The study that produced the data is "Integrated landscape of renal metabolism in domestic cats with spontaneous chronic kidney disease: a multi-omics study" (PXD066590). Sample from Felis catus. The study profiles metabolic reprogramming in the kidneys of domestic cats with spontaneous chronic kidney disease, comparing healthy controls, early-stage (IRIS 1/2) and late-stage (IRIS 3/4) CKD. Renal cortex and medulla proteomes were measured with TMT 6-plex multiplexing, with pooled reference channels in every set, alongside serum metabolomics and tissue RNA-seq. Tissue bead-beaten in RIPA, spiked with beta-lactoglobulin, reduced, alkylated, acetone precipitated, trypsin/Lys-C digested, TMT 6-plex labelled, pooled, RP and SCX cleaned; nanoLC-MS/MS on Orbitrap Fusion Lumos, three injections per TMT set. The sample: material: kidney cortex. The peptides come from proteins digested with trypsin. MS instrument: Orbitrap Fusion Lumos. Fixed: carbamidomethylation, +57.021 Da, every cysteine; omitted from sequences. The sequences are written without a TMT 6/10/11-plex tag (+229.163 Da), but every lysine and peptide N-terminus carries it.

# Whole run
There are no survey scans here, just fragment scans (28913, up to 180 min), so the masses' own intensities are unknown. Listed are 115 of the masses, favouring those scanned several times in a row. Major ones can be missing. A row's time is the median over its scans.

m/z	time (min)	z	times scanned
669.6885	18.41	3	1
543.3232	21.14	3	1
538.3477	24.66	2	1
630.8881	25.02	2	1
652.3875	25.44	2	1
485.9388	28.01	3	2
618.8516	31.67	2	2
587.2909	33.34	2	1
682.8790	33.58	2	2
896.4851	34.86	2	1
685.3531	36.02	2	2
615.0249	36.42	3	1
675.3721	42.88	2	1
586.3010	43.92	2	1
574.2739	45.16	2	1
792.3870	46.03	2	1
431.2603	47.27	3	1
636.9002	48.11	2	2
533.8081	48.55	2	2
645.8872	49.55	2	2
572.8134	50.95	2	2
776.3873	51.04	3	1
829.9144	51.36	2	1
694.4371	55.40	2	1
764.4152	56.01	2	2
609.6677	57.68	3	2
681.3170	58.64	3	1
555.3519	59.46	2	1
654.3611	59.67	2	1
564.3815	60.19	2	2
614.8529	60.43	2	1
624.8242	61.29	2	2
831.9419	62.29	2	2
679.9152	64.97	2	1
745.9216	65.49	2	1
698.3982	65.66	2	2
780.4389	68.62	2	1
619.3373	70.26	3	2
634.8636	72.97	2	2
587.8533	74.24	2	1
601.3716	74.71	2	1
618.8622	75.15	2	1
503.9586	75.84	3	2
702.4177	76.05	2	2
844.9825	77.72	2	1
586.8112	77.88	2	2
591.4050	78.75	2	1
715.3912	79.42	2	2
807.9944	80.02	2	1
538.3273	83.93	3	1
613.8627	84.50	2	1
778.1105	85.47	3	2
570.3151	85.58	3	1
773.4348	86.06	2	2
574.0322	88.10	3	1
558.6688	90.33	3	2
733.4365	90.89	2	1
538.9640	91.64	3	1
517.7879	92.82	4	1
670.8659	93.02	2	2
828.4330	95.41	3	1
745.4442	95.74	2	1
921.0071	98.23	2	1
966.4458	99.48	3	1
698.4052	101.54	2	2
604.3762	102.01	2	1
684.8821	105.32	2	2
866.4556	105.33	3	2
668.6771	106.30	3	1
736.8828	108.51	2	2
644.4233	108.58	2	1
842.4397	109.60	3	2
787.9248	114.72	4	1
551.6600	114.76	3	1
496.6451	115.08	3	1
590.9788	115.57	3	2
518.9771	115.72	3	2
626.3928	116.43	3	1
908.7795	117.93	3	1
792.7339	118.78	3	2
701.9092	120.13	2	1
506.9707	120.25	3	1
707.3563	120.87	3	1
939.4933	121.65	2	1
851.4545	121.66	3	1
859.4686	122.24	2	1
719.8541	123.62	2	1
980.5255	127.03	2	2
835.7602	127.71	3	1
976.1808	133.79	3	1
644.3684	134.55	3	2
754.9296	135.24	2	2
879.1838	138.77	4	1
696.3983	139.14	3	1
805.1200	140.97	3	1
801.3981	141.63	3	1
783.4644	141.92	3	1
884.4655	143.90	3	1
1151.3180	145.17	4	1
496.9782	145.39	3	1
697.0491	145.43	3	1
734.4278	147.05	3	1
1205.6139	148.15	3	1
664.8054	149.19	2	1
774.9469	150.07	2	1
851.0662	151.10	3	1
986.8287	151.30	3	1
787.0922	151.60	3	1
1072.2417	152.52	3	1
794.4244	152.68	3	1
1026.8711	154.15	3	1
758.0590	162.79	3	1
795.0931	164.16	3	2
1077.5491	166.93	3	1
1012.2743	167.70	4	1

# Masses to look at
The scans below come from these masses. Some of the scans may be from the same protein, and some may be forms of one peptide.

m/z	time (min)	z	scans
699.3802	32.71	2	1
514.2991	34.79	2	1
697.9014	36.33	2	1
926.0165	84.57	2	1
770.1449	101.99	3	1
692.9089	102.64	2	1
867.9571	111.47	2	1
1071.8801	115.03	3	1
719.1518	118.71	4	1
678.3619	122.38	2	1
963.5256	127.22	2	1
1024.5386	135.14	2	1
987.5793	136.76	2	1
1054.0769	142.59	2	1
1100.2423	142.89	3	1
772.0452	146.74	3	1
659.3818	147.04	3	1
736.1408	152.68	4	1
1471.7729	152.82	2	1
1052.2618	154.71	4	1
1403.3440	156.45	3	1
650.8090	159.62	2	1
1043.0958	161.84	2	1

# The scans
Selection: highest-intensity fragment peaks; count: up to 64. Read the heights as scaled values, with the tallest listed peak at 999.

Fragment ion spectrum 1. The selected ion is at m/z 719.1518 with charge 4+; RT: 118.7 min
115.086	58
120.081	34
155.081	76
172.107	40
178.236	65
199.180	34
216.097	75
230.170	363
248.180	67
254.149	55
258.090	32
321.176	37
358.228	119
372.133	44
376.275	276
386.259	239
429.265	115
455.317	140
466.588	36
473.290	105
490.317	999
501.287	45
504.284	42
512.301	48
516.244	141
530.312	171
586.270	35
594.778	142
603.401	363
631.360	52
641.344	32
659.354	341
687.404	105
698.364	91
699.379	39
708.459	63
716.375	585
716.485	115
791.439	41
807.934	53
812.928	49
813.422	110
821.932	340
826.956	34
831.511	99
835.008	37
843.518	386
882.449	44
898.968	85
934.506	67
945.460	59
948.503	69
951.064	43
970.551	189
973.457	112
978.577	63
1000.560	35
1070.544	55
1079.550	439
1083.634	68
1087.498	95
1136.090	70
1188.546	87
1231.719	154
Fragment annotation:
120.08	immonium F
155.08	internal GP
216.10	internal NT
230.17	tag ion
254.15	internal PGV
258.09	internal PC
358.23	b1
372.13	internal PCN
376.28	y1
429.27	b2
455.32	internal PK
473.29	y2-NH3
490.32	y2
512.30	b3-H2O
516.24	internal PGVFD
530.31	b3
603.40	y3
631.36	a4
641.34	b4-H2O
659.35	b4
698.36	b5-H2O
708.46	internal PKPGV
716.38	b5
716.49	y4
812.93	b11-H2O++
813.42	b6
821.93	b11++
831.51	y5
835.01	y11-NH3++
843.52	y11++
898.97	b13++
945.46	a7
948.50	b14++
951.06	y13++
973.46	b7
978.58	y6
1070.54	b16-H2O++
1079.55	b16++
1087.50	b8
1136.09	b17++
1188.55	b9
1231.72	y9
Possible identities:
- QATEGPCNTPKPGVFDLINK - very high
Protein: Enoyl-CoA delta isomerase 2 (ECI2, A0ABI8A1W1)

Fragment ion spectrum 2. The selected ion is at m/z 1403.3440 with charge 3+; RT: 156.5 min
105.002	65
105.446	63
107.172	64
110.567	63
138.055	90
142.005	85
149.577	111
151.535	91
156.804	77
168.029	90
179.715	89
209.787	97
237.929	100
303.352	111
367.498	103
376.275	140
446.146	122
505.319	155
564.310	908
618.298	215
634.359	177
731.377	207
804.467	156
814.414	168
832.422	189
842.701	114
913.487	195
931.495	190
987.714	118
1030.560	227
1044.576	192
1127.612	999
Fragment annotation:
376.28	y1
505.32	y2
564.31	y8++
618.30	b4
634.36	y3
731.38	b5
804.47	y5
814.41	b6-H2O
832.42	b6
913.49	b7-H2O
931.50	b7
1030.56	y7
1044.58	b8
1127.61	y8
Possible identities:
- DDSAITVLTGN(+0.98)GDYYSSGNDLTNFTDIPPEGIEEK isolated at M+1 - low
- DDSAITVLTGNGDYYSSGNDLTN(+0.98)FTDIPPEGIEEK isolated at M+1 - very low
- DDSAITVLTGNGDYYSSGN(+0.98)DLTNFTDIPPEGIEEK isolated at M+1 - very low
Protein: Enoyl-CoA delta isomerase 2 (ECI2, A0ABI8A1W1)

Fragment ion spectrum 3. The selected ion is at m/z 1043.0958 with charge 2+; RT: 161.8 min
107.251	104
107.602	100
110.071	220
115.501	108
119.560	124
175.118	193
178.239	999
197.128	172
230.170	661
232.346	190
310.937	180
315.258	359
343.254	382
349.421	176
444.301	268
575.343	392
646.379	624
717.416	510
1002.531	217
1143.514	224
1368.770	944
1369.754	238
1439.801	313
Fragment annotation:
175.12	y1
197.13	internal PV
230.17	tag ion
315.26	a1
343.25	b1
444.30	b2
575.34	b3
646.38	b4
717.42	b5
1002.53	b8
1368.77	y12
1439.80	y13
Possible identities:
- ITMAAPGMILLPVIMER - high
Protein: Sidoreflexin (WBP1L, A0ABI7XDH8)

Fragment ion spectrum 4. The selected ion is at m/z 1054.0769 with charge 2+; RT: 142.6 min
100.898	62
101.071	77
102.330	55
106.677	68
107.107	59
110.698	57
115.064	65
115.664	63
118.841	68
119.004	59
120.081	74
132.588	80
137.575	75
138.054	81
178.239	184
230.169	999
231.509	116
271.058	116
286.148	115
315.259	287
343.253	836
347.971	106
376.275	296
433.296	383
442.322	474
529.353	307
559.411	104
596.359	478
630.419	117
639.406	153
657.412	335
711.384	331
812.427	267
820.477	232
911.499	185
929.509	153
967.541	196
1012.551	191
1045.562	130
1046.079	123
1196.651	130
Fragment annotation:
101.07	immonium Q
120.08	immonium F
230.17	tag ion
315.26	a1
343.25	b1
376.28	y1
433.30	y2
442.32	b2
529.35	b3
596.36	y3
639.41	b4-H2O
657.41	b4
711.38	y4
812.43	y5
820.48	b5
911.50	y6
967.54	b6
1012.55	y7
1045.56	precursor-NH3++
1196.65	b8
Possible identities:
- LVSQYFQTVTDYGK - very high
Protein: Apolipoprotein A-II (APOA2, A0ABI7XX38)

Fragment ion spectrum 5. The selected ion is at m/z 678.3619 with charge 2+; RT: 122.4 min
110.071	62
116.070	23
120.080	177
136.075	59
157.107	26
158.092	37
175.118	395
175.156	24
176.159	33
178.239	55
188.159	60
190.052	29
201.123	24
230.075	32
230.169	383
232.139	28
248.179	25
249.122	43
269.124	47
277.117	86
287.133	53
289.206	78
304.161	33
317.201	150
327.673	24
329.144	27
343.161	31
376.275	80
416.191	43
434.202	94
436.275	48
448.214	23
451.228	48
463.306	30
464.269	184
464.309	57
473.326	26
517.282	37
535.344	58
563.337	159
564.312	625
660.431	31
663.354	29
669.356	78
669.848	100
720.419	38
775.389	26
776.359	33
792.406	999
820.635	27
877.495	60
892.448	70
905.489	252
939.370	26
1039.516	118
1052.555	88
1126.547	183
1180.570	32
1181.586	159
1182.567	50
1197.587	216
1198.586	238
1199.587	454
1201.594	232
Fragment annotation: no assignments
Possible identities: unassigned

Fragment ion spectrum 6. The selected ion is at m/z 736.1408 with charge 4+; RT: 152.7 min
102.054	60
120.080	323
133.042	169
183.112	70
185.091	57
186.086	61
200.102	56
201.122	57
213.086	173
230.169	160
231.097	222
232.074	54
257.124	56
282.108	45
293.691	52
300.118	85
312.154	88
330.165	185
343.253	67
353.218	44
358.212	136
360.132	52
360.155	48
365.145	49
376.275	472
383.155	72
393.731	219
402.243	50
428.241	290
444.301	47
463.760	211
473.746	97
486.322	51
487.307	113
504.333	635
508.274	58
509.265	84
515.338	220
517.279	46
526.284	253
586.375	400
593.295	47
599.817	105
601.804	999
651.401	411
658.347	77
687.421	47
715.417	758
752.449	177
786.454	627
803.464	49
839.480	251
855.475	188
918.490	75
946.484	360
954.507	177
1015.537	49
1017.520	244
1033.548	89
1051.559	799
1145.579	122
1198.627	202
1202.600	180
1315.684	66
Fragment annotation:
102.05	immonium E
120.08	immonium F
133.04	immonium C(cam)
183.11	internal VT-H2O
185.09	internal PD-CO
186.09	internal QG
200.10	internal AQ
201.12	internal VT
213.09	internal PD
230.17	tag ion
231.10	internal TE
232.07	internal AC
257.12	internal AQG
282.11	internal PDS-H2O
300.12	internal PDS
312.15	internal VTE-H2O
330.17	internal VTE
343.25	b1
360.13	internal CAQ
360.16	internal FPD
376.28	y1
444.30	b2
486.32	y2-H2O
487.31	y2-NH3
504.33	y2
515.34	b3
517.28	y7-H2O++
526.28	y7++
586.38	b4
599.82	y8++
651.40	y3
687.42	a5
715.42	b5
752.45	y4
786.45	b6
839.48	y5
918.49	a7
946.48	b7
954.51	y6
1017.52	b8
1033.55	y7-H2O
1051.56	y7
1145.58	b9
1198.63	y8
1202.60	b10
1315.68	b11
Possible identities:
- ITAAEACAQGLVTEVFPDSTFQK - very high
Protein: Enoyl-CoA delta isomerase 2 (ECI2, A0ABI8A1W1)

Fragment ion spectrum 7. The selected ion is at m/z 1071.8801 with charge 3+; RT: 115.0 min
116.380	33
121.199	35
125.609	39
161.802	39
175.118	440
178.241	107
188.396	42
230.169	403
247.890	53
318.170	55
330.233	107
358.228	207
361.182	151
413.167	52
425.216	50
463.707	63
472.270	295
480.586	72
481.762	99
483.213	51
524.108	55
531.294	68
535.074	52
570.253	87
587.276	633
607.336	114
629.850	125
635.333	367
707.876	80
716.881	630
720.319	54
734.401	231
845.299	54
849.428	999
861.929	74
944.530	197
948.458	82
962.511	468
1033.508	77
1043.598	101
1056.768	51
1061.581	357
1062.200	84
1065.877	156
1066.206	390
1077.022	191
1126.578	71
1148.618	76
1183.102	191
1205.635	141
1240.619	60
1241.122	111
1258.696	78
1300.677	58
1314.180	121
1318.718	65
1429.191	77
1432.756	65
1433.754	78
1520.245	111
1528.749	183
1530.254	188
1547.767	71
Fragment annotation:
175.12	y1
230.17	tag ion
330.23	a1
358.23	b1
361.18	y3
413.17	internal PEAD
472.27	b2
570.25	y5-NH3
587.28	y5
607.34	a3
629.85	y9++
635.33	b3
707.88	y11-H2O++
716.88	y11++
734.40	b4
849.43	b5
944.53	y6
948.46	y16++
962.51	b6
1033.51	y18++
1043.60	y7
1061.58	b7
1065.88	precursor-H2O+++
1066.21	precursor-NH3+++
1077.02	y19++
1148.62	b8
1183.10	y21++
1205.64	b9
1240.62	y22++
1241.12	y22++ isotope
1258.70	y9
1314.18	b21++
1318.72	b10
1432.76	y11
1433.75	y11 isotope
1520.25	b25++
1547.77	y12
Possible identities:
- QNYVDLVSGLSSSSDSSSQVKPEADR - very high
Protein: Enoyl-CoA delta isomerase 2 (ECI2, A0ABI8A1W1)

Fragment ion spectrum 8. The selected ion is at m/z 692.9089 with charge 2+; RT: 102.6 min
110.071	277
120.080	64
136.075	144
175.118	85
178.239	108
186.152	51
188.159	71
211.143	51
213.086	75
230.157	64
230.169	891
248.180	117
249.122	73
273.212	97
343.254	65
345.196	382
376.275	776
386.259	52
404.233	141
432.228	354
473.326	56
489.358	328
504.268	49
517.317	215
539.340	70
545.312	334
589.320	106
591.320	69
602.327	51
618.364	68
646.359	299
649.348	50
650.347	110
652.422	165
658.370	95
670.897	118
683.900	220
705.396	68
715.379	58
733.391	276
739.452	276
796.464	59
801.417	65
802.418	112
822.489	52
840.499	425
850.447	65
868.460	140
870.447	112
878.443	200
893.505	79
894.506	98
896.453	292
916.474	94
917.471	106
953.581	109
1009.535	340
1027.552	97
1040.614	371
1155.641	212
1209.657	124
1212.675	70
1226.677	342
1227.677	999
Fragment annotation:
136.08	immonium Y
230.17	tag ion
345.20	b1
376.28	y1
404.23	a2
432.23	b2
489.36	y2
517.32	a3
545.31	b3
618.36	a4
646.36	b4
652.42	y3
683.90	precursor-H2O++
705.40	a5
715.38	b5-H2O
733.39	b5
739.45	y4
822.49	y5-H2O
840.50	y5
868.46	a6
878.44	b6-H2O
896.45	b6
953.58	y6
1009.54	b7
1040.61	y7
Possible identities:
- DSITSYLK - very high
Protein: Ankyrin 3 (ANK3, A0ABI7YVL6)

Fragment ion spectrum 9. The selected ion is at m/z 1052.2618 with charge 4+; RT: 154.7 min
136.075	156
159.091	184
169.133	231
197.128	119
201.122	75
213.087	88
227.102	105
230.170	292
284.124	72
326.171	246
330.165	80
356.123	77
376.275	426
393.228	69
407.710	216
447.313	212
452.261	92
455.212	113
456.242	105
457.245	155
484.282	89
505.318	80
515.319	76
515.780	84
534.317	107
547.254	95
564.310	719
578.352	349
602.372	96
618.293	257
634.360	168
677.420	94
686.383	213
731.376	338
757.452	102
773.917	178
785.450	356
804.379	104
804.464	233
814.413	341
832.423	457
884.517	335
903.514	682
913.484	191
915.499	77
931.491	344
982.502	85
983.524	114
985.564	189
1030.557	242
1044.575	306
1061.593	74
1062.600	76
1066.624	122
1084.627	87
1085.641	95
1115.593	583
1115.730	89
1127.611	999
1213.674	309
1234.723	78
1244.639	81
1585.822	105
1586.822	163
Fragment annotation:
136.08	immonium Y
201.12	internal TV
227.10	internal PE
230.17	tag ion
284.12	internal PEG
326.17	internal DIP
330.17	internal DLT
376.28	y1
505.32	y2
515.78	y7++
547.25	b3
564.31	y8++
618.29	b4
634.36	y3
731.38	b5
804.46	y5
814.41	b6-H2O
832.42	b6
913.48	b7-H2O
915.50	y6-H2O
931.49	b7
1030.56	y7
1044.58	b8
1127.61	y8
1585.82	y12-H2O
1586.82	y12-NH3
Possible identities:
- DDSAITVLTGNGDYYSSGNDLTNFTDIPPEGIEEK - high
Protein: Enoyl-CoA delta isomerase 2 (ECI2, A0ABI8A1W1)

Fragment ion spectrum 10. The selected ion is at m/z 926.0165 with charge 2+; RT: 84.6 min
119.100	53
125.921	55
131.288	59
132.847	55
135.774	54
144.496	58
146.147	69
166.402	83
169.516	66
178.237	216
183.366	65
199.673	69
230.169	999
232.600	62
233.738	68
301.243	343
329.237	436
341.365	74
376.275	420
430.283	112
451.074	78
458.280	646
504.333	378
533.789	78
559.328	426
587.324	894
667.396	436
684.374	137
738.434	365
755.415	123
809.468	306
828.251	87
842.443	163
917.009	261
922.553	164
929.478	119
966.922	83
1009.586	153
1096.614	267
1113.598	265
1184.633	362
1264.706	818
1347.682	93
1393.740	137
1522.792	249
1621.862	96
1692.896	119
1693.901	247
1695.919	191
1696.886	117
Fragment annotation:
230.17	tag ion
301.24	a1
329.24	b1
376.28	y1
430.28	a2
458.28	b2
504.33	y2
559.33	a3
587.32	b3
667.40	y3
684.37	b4
738.43	y4
755.42	b5
809.47	y5
842.44	b6
917.01	precursor-H2O++
922.55	y6
929.48	b7
1009.59	y7
1096.61	y8
1113.60	b9
1184.63	b10
1264.71	y10
1393.74	y11
1522.79	y12
Possible identities:
- VEEPASSLAAYQK - very high
Protein: Ankyrin 3 (ANK3, A0ABI7YVL6)

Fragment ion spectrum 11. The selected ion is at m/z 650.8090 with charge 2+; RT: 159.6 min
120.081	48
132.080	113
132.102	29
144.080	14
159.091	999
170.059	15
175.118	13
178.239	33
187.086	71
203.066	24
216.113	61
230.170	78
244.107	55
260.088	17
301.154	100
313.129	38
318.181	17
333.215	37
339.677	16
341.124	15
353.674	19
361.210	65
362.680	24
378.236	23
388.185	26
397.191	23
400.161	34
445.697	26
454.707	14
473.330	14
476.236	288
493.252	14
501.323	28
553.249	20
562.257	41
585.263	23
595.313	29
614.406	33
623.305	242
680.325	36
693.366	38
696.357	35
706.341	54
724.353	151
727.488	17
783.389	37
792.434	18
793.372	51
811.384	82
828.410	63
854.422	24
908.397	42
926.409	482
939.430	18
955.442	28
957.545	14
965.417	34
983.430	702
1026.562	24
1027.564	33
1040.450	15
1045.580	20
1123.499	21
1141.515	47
Fragment annotation: no assignments
Possible identities: unassigned

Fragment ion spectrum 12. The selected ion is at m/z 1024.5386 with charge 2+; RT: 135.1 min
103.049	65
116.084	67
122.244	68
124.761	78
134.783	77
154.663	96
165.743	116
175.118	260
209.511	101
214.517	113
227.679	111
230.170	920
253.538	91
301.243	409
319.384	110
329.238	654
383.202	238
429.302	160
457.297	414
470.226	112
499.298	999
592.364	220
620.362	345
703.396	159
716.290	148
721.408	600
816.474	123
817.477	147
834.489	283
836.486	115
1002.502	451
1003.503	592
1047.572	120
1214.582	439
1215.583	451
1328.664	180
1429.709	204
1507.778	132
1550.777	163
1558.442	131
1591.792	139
Fragment annotation:
175.12	y1
230.17	tag ion
301.24	a1
329.24	b1
383.20	y4-NH3
429.30	a2
457.30	b2
499.30	y5
592.36	a3
620.36	b3
703.40	b4-H2O
721.41	b4
816.47	b5-H2O
834.49	b5
1002.50	y10
1214.58	y12
1215.58	y12 isotope
Possible identities:
- VQYTLPDGSMLDVGPAR - very high
Protein: a variant or close relative of Actin related protein 1A (ACTR1A, A0ABI7XAL7)

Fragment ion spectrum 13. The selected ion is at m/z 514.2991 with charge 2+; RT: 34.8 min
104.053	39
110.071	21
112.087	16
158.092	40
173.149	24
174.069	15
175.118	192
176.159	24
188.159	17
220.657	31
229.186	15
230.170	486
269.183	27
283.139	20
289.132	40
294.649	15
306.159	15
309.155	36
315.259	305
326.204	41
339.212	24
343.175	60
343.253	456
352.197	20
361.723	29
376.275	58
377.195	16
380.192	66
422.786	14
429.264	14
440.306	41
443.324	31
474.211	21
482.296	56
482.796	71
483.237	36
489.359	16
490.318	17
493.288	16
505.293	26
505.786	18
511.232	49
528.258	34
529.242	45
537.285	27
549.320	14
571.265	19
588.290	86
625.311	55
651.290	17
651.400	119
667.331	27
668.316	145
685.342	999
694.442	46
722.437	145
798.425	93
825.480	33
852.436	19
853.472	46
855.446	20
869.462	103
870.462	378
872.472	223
Fragment annotation:
104.05	immonium M
112.09	immonium R-NH3
158.09	y1-NH3
175.12	y1
230.17	tag ion
283.14	internal PNA
289.13	y2-NH3
294.65	y5++
306.16	y2
309.16	internal PPN
315.26	a1
343.18	y6++
343.25	b1
377.20	y3
380.19	internal PPNA
440.31	b2
474.21	y4-NH3
505.29	precursor-H2O++
505.79	precursor-NH3++
511.23	internal PPNAM
571.27	y5-NH3
588.29	y5
651.40	b4
668.32	y6-NH3
685.34	y6
694.44	a5
722.44	b5
825.48	a6
853.47	b6
Possible identities:
- LPPNAMR - very high
Protein: Enoyl-CoA delta isomerase 2 (ECI2, A0ABI8A1W1)

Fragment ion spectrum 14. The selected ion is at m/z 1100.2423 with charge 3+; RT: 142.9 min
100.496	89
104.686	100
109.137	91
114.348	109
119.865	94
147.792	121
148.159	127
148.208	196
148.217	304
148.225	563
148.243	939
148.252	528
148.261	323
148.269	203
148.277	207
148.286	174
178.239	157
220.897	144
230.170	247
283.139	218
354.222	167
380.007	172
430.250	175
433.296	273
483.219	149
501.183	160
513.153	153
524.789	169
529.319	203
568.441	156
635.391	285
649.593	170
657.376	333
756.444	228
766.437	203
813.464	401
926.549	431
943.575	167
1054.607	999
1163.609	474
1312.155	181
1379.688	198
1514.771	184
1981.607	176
Fragment annotation:
230.17	tag ion
283.14	internal QPG
430.25	b2
433.30	y2
483.22	internal PGQAE
529.32	b3
635.39	y4
657.38	b4
756.44	b5
766.44	y5
813.46	b6
926.55	b7
1054.61	b8
1163.61	y8
1379.69	y10
Possible identities:
- AEVQVGLQPGQAEQLAASEPNWMTTGK - high
Protein: Sugar phosphate phosphatase (ARMT1, A0ABI7Y3S6)

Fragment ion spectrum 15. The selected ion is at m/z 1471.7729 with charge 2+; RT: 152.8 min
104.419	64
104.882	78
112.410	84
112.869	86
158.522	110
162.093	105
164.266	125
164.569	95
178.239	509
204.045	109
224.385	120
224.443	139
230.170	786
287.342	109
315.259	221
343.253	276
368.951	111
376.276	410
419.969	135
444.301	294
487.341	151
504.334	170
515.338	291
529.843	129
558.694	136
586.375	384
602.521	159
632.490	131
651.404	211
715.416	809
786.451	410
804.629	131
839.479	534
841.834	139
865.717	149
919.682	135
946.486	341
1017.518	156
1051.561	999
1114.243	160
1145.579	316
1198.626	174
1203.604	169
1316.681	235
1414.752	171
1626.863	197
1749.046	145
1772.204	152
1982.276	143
Fragment annotation:
230.17	tag ion
315.26	a1
343.25	b1
376.28	y1
444.30	b2
487.34	a3
504.33	y2
515.34	b3
586.38	b4
651.40	y3
715.42	b5
786.45	b6
839.48	y5
946.49	b7
1017.52	b8
1051.56	y7
1145.58	b9
1198.63	y8
1414.75	b12
1626.86	y12
Possible identities:
- ITAAEACAQGLVTEVFPDSTFQK isolated at M+1 - very high
Protein: Enoyl-CoA delta isomerase 2 (ECI2, A0ABI8A1W1)

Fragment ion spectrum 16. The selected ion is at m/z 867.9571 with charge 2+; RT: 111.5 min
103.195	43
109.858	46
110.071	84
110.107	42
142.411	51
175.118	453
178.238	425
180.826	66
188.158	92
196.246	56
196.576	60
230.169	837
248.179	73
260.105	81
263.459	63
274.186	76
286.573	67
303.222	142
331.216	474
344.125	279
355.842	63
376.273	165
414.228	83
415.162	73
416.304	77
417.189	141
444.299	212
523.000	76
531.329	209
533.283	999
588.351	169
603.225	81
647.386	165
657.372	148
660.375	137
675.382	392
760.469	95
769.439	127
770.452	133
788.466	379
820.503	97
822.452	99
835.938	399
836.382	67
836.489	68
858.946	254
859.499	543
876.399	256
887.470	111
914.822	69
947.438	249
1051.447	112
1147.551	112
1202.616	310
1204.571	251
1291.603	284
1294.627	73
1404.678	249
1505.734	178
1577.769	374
Fragment annotation:
175.12	y1
230.17	tag ion
260.11	internal VC
274.19	y2
303.22	a1
331.22	b1
344.13	internal PMD
415.16	internal APMD
416.30	a2
417.19	y3-NH3
444.30	b2
531.33	b3
533.28	y4
588.35	b4
603.23	internal PMDVC
647.39	a5
657.37	b5-H2O
675.38	b5
760.47	a6
770.45	b6-H2O
788.47	b6
858.95	precursor-H2O++
859.50	b7
876.40	y7
947.44	y8
1147.55	y10
1202.62	b10
1204.57	y11
1291.60	y12
1404.68	y13
Possible identities:
- TLSGSIAPMDVCVR - very high
Protein: N-acetylglucosamine-6-phosphate deacetylase (GTPBP3, A0ABI7WKQ7)

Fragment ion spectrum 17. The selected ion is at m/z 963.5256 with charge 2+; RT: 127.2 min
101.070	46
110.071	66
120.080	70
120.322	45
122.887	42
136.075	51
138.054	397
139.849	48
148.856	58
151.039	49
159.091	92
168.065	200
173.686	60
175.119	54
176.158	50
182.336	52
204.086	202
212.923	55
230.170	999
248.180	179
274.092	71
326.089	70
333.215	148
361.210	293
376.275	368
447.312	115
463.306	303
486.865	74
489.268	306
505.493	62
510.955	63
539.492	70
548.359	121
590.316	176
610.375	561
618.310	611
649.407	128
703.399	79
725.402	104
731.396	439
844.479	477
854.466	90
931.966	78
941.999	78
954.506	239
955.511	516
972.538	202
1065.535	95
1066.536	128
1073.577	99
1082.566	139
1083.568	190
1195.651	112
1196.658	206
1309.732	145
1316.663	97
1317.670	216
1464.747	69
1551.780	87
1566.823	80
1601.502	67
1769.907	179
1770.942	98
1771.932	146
Fragment annotation:
101.07	immonium Q
120.08	immonium F
230.17	tag ion
333.22	a1
361.21	b1
376.28	y1
463.31	y2
489.27	b2
590.32	a3
610.38	y3
618.31	b3
703.40	a4
725.40	y4
731.40	b4
844.48	b5
954.51	y6
955.51	b6-NH3
972.54	b6
1065.54	y7-NH3
1073.58	b7
1082.57	y7
1195.65	y8
1316.66	b9
Possible identities:
- MQELLQTQDFSK - very high
Protein: EH domain-containing protein 1 (MAP4K2, A0ABI8AQW1)

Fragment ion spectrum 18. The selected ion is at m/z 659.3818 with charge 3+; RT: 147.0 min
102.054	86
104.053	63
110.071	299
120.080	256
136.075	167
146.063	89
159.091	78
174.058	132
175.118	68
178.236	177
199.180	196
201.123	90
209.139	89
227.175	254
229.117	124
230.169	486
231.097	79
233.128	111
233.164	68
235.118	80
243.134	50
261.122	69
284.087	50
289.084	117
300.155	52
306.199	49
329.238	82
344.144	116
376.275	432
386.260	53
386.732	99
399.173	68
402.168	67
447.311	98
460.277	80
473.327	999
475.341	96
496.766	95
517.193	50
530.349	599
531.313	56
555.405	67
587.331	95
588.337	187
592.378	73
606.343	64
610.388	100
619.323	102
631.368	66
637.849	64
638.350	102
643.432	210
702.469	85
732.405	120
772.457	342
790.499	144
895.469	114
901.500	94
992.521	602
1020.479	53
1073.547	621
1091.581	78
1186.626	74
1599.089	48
Fragment annotation:
102.05	immonium E
104.05	immonium M
120.08	immonium F
201.12	internal DI-CO
229.12	internal DI
230.17	tag ion
243.13	internal LE
300.16	internal LEG
329.24	b1
376.28	y1
460.28	b2
473.33	y2
530.35	y3
531.31	b3
588.34	b4
643.43	y4
772.46	b6
790.50	y5
901.50	b7
1073.55	b9
1186.63	b10
Possible identities:
- VMAGALEGDIFIGPK - low
- VMAGALEGDLFIGPK - low
The sequence fits with Ile and with Leu.
Protein: Actin related protein 1A (ACTR1A, A0ABI7XAL7)

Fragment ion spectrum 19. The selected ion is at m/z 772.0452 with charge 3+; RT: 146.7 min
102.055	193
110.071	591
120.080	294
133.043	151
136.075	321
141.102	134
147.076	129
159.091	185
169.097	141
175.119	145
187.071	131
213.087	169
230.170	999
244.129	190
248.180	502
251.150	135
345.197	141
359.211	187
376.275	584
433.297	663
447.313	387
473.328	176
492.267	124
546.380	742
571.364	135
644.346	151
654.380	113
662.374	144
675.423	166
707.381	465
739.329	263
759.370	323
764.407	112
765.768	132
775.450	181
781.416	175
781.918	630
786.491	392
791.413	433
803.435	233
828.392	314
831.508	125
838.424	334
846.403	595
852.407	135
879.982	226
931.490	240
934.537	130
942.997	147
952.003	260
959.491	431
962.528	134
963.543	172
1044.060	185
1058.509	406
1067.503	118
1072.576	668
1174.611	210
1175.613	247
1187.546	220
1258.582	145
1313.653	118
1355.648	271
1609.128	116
Fragment annotation:
102.06	immonium E
120.08	immonium F
136.08	immonium Y
175.12	y1
230.17	tag ion
359.21	b1
644.35	b4
707.38	y7
759.37	b5
828.39	b6-H2O
838.42	y8
846.40	b6
931.49	a7
959.49	b7
1058.51	y10
1187.55	y11
1258.58	y12
1313.65	b11
1355.65	y13
Possible identities:
- ELGDDSLPAEGYMGFSLGAR - very high
Protein: Ankyrin 3 (ANK3, A0ABI7YVL6)

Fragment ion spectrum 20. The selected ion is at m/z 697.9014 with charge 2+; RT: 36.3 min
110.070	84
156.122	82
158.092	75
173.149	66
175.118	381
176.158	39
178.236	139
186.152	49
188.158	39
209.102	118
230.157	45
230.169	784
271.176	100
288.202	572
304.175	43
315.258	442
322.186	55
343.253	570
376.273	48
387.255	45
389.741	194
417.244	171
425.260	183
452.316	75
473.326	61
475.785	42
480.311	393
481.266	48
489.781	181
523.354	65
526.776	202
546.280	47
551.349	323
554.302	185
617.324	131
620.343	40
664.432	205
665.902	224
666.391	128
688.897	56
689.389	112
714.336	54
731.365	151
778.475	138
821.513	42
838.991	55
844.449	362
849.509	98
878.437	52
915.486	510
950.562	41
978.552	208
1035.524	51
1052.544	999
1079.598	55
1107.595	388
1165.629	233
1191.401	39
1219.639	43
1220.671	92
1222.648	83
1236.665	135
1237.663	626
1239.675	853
Fragment annotation:
110.07	immonium H
158.09	y1-NH3
175.12	y1
209.10	internal HA
230.17	tag ion
271.18	y2-NH3
288.20	y2
315.26	a1
322.19	internal HAI
343.25	b1
389.74	b5++
417.24	y3
425.26	b6++
452.32	a2
480.31	b2
481.27	b7-NH3++
489.78	b7++
523.35	a3
526.78	y9++
546.28	y4
551.35	b3
554.30	b8++
617.32	y5
664.43	b4
688.90	precursor-H2O++
689.39	precursor-NH3++
714.34	y6-NH3
731.37	y6
778.48	b5
821.51	a6
844.45	y7
849.51	b6
915.49	y8
950.56	a7
978.55	b7
1035.52	y9-NH3
1052.54	y9
1079.60	a8
1107.60	b8
1220.67	b9
Possible identities:
- LHAINAEEIR - very high
Protein: Enoyl-CoA delta isomerase 2 (ECI2, A0ABI8A1W1)

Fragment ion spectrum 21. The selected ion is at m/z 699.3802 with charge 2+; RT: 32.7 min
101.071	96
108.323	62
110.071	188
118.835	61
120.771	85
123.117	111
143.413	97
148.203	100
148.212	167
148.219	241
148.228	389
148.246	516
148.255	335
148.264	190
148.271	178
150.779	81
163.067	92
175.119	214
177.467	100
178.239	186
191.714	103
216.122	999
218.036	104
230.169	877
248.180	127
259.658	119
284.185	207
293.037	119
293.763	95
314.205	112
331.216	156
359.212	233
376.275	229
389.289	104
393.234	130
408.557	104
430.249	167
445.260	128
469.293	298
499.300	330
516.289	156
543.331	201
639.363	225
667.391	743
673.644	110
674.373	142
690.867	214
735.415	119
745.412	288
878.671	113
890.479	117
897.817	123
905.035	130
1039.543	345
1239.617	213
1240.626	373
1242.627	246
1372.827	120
Fragment annotation:
110.07	immonium H
175.12	y1
230.17	tag ion
331.22	a1
359.21	b1
430.25	b2
516.29	y5
543.33	b3
674.37	b4
690.87	precursor-NH3++
745.41	b5
1039.54	y10
Possible identities:
- EALMAHGLGNR - very high
Protein: Delta-aminolevulinic acid dehydratase (ALAD, A0ABI7XYL0)

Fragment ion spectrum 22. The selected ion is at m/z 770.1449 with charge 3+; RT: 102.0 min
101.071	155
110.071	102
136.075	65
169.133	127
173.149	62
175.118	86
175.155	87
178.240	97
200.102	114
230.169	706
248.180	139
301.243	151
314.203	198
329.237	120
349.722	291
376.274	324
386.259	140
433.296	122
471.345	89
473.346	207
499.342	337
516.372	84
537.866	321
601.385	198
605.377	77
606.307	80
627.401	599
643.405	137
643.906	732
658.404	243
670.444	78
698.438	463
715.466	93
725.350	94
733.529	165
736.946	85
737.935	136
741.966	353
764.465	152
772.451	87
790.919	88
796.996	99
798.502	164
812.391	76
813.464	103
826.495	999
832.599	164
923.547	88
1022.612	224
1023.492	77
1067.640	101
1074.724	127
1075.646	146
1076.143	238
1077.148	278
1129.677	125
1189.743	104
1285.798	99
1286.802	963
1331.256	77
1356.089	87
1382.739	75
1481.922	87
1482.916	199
Fragment annotation:
101.07	immonium Q
200.10	internal QA
230.17	tag ion
301.24	a1
329.24	b1
376.27	y1
386.26	b2
471.35	a3
473.35	y4++
499.34	b3
537.87	y5++
627.40	b4
643.91	y7++
670.44	a5
698.44	b5
733.53	y2
741.97	y9++
764.47	precursor-NH3+++
797.00	y10-H2O++
798.50	a6
826.50	b6
832.60	y3
923.55	b7
1022.61	b8
1074.72	y5
1189.74	y6
1286.80	y7
1482.92	y9
Possible identities:
- VGLQAQPVPDEIVKK - very high
Protein: Ankyrin 3 (ANK3, A0ABI7YVL6)

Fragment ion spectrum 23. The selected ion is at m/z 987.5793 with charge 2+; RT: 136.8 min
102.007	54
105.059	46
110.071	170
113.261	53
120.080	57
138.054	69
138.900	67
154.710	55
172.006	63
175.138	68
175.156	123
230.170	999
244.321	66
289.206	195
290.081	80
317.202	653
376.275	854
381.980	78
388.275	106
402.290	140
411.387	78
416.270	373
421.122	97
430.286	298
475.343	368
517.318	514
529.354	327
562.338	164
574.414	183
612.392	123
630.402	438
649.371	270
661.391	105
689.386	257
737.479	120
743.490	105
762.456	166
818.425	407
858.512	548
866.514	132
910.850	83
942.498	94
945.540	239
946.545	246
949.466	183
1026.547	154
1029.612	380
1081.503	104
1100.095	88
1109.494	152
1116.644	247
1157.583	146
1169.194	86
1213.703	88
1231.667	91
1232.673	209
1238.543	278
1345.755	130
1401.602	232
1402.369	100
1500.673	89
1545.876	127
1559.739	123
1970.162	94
Fragment annotation:
230.17	tag ion
289.21	a1
317.20	b1
376.28	y1
402.29	a2
430.29	b2
517.32	b3
562.34	y3
612.39	b4-H2O
630.40	b4
649.37	y4
743.49	b5
762.46	y5
858.51	b6
945.54	b7
946.55	b7 isotope
1029.61	y8
1116.64	y9
1231.67	y10
Possible identities:
- SISIIDSPGILSGEK - very high
Protein: EH domain containing 4 (EHD4, A0ABI7XMM9)

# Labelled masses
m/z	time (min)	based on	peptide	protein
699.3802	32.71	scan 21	EALMAHGLGNR	ALAD
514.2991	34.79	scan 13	LPPNAMR	ECI2
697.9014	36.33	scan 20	LHAINAEEIR	ECI2
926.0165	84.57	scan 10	VEEPASSLAAYQK	ANK3
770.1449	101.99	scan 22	VGLQAQPVPDEIVKK	ANK3
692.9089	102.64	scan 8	DSITSYLK	ANK3
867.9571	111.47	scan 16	TLSGSIAPMDVCVR	GTPBP3
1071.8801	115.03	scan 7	QNYVDLVSGLSSSSDSSSQVKPEADR	ECI2
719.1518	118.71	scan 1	QATEGPCNTPKPGVFDLINK	ECI2
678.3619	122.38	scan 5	unassigned	-
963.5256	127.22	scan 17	MQELLQTQDFSK	MAP4K2
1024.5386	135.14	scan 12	VQYTLPDGSMLDVGPAR	a variant or close relative of ACTR1A
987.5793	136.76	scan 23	SISIIDSPGILSGEK	EHD4
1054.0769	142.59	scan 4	LVSQYFQTVTDYGK	APOA2
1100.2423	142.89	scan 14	AEVQVGLQPGQAEQLAASEPNWMTTGK	ARMT1
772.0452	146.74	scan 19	ELGDDSLPAEGYMGFSLGAR	ANK3
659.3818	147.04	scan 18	VMAGALEGDIFIGPK (I or L uncertain)	ACTR1A
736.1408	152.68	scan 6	ITAAEACAQGLVTEVFPDSTFQK	ECI2
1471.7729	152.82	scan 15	ITAAEACAQGLVTEVFPDSTFQK isolated at M+1	ECI2
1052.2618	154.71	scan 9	DDSAITVLTGNGDYYSSGNDLTNFTDIPPEGIEEK	ECI2
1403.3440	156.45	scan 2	DDSAITVLTGN(+0.98)GDYYSSGNDLTNFTDIPPEGIEEK isolated at M+1 (uncertain)	ECI2
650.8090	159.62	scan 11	unassigned	-
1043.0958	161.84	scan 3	ITMAAPGMILLPVIMER	WBP1L

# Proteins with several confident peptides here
- Scans 1, 2, 6, 7, 9, 13, 15 and 20: 6 peptides of Enoyl-CoA delta isomerase 2 (ECI2, A0ABI8A1W1). These scans cover residues 66-85, 104-129, 177-211, 301-323, 335-341 and 355-364 of its 389 residues.
- Scans 8, 10, 19 and 22: 4 peptides of Ankyrin 3 (ANK3, A0ABI7YVL6). These scans cover residues 891-910, 1176-1190, 1734-1741 and 1792-1804 of its 1877 residues.
- Scans 12 and 18: 2 peptides of Actin related protein 1A (ACTR1A, A0ABI7XAL7) or of its close relatives.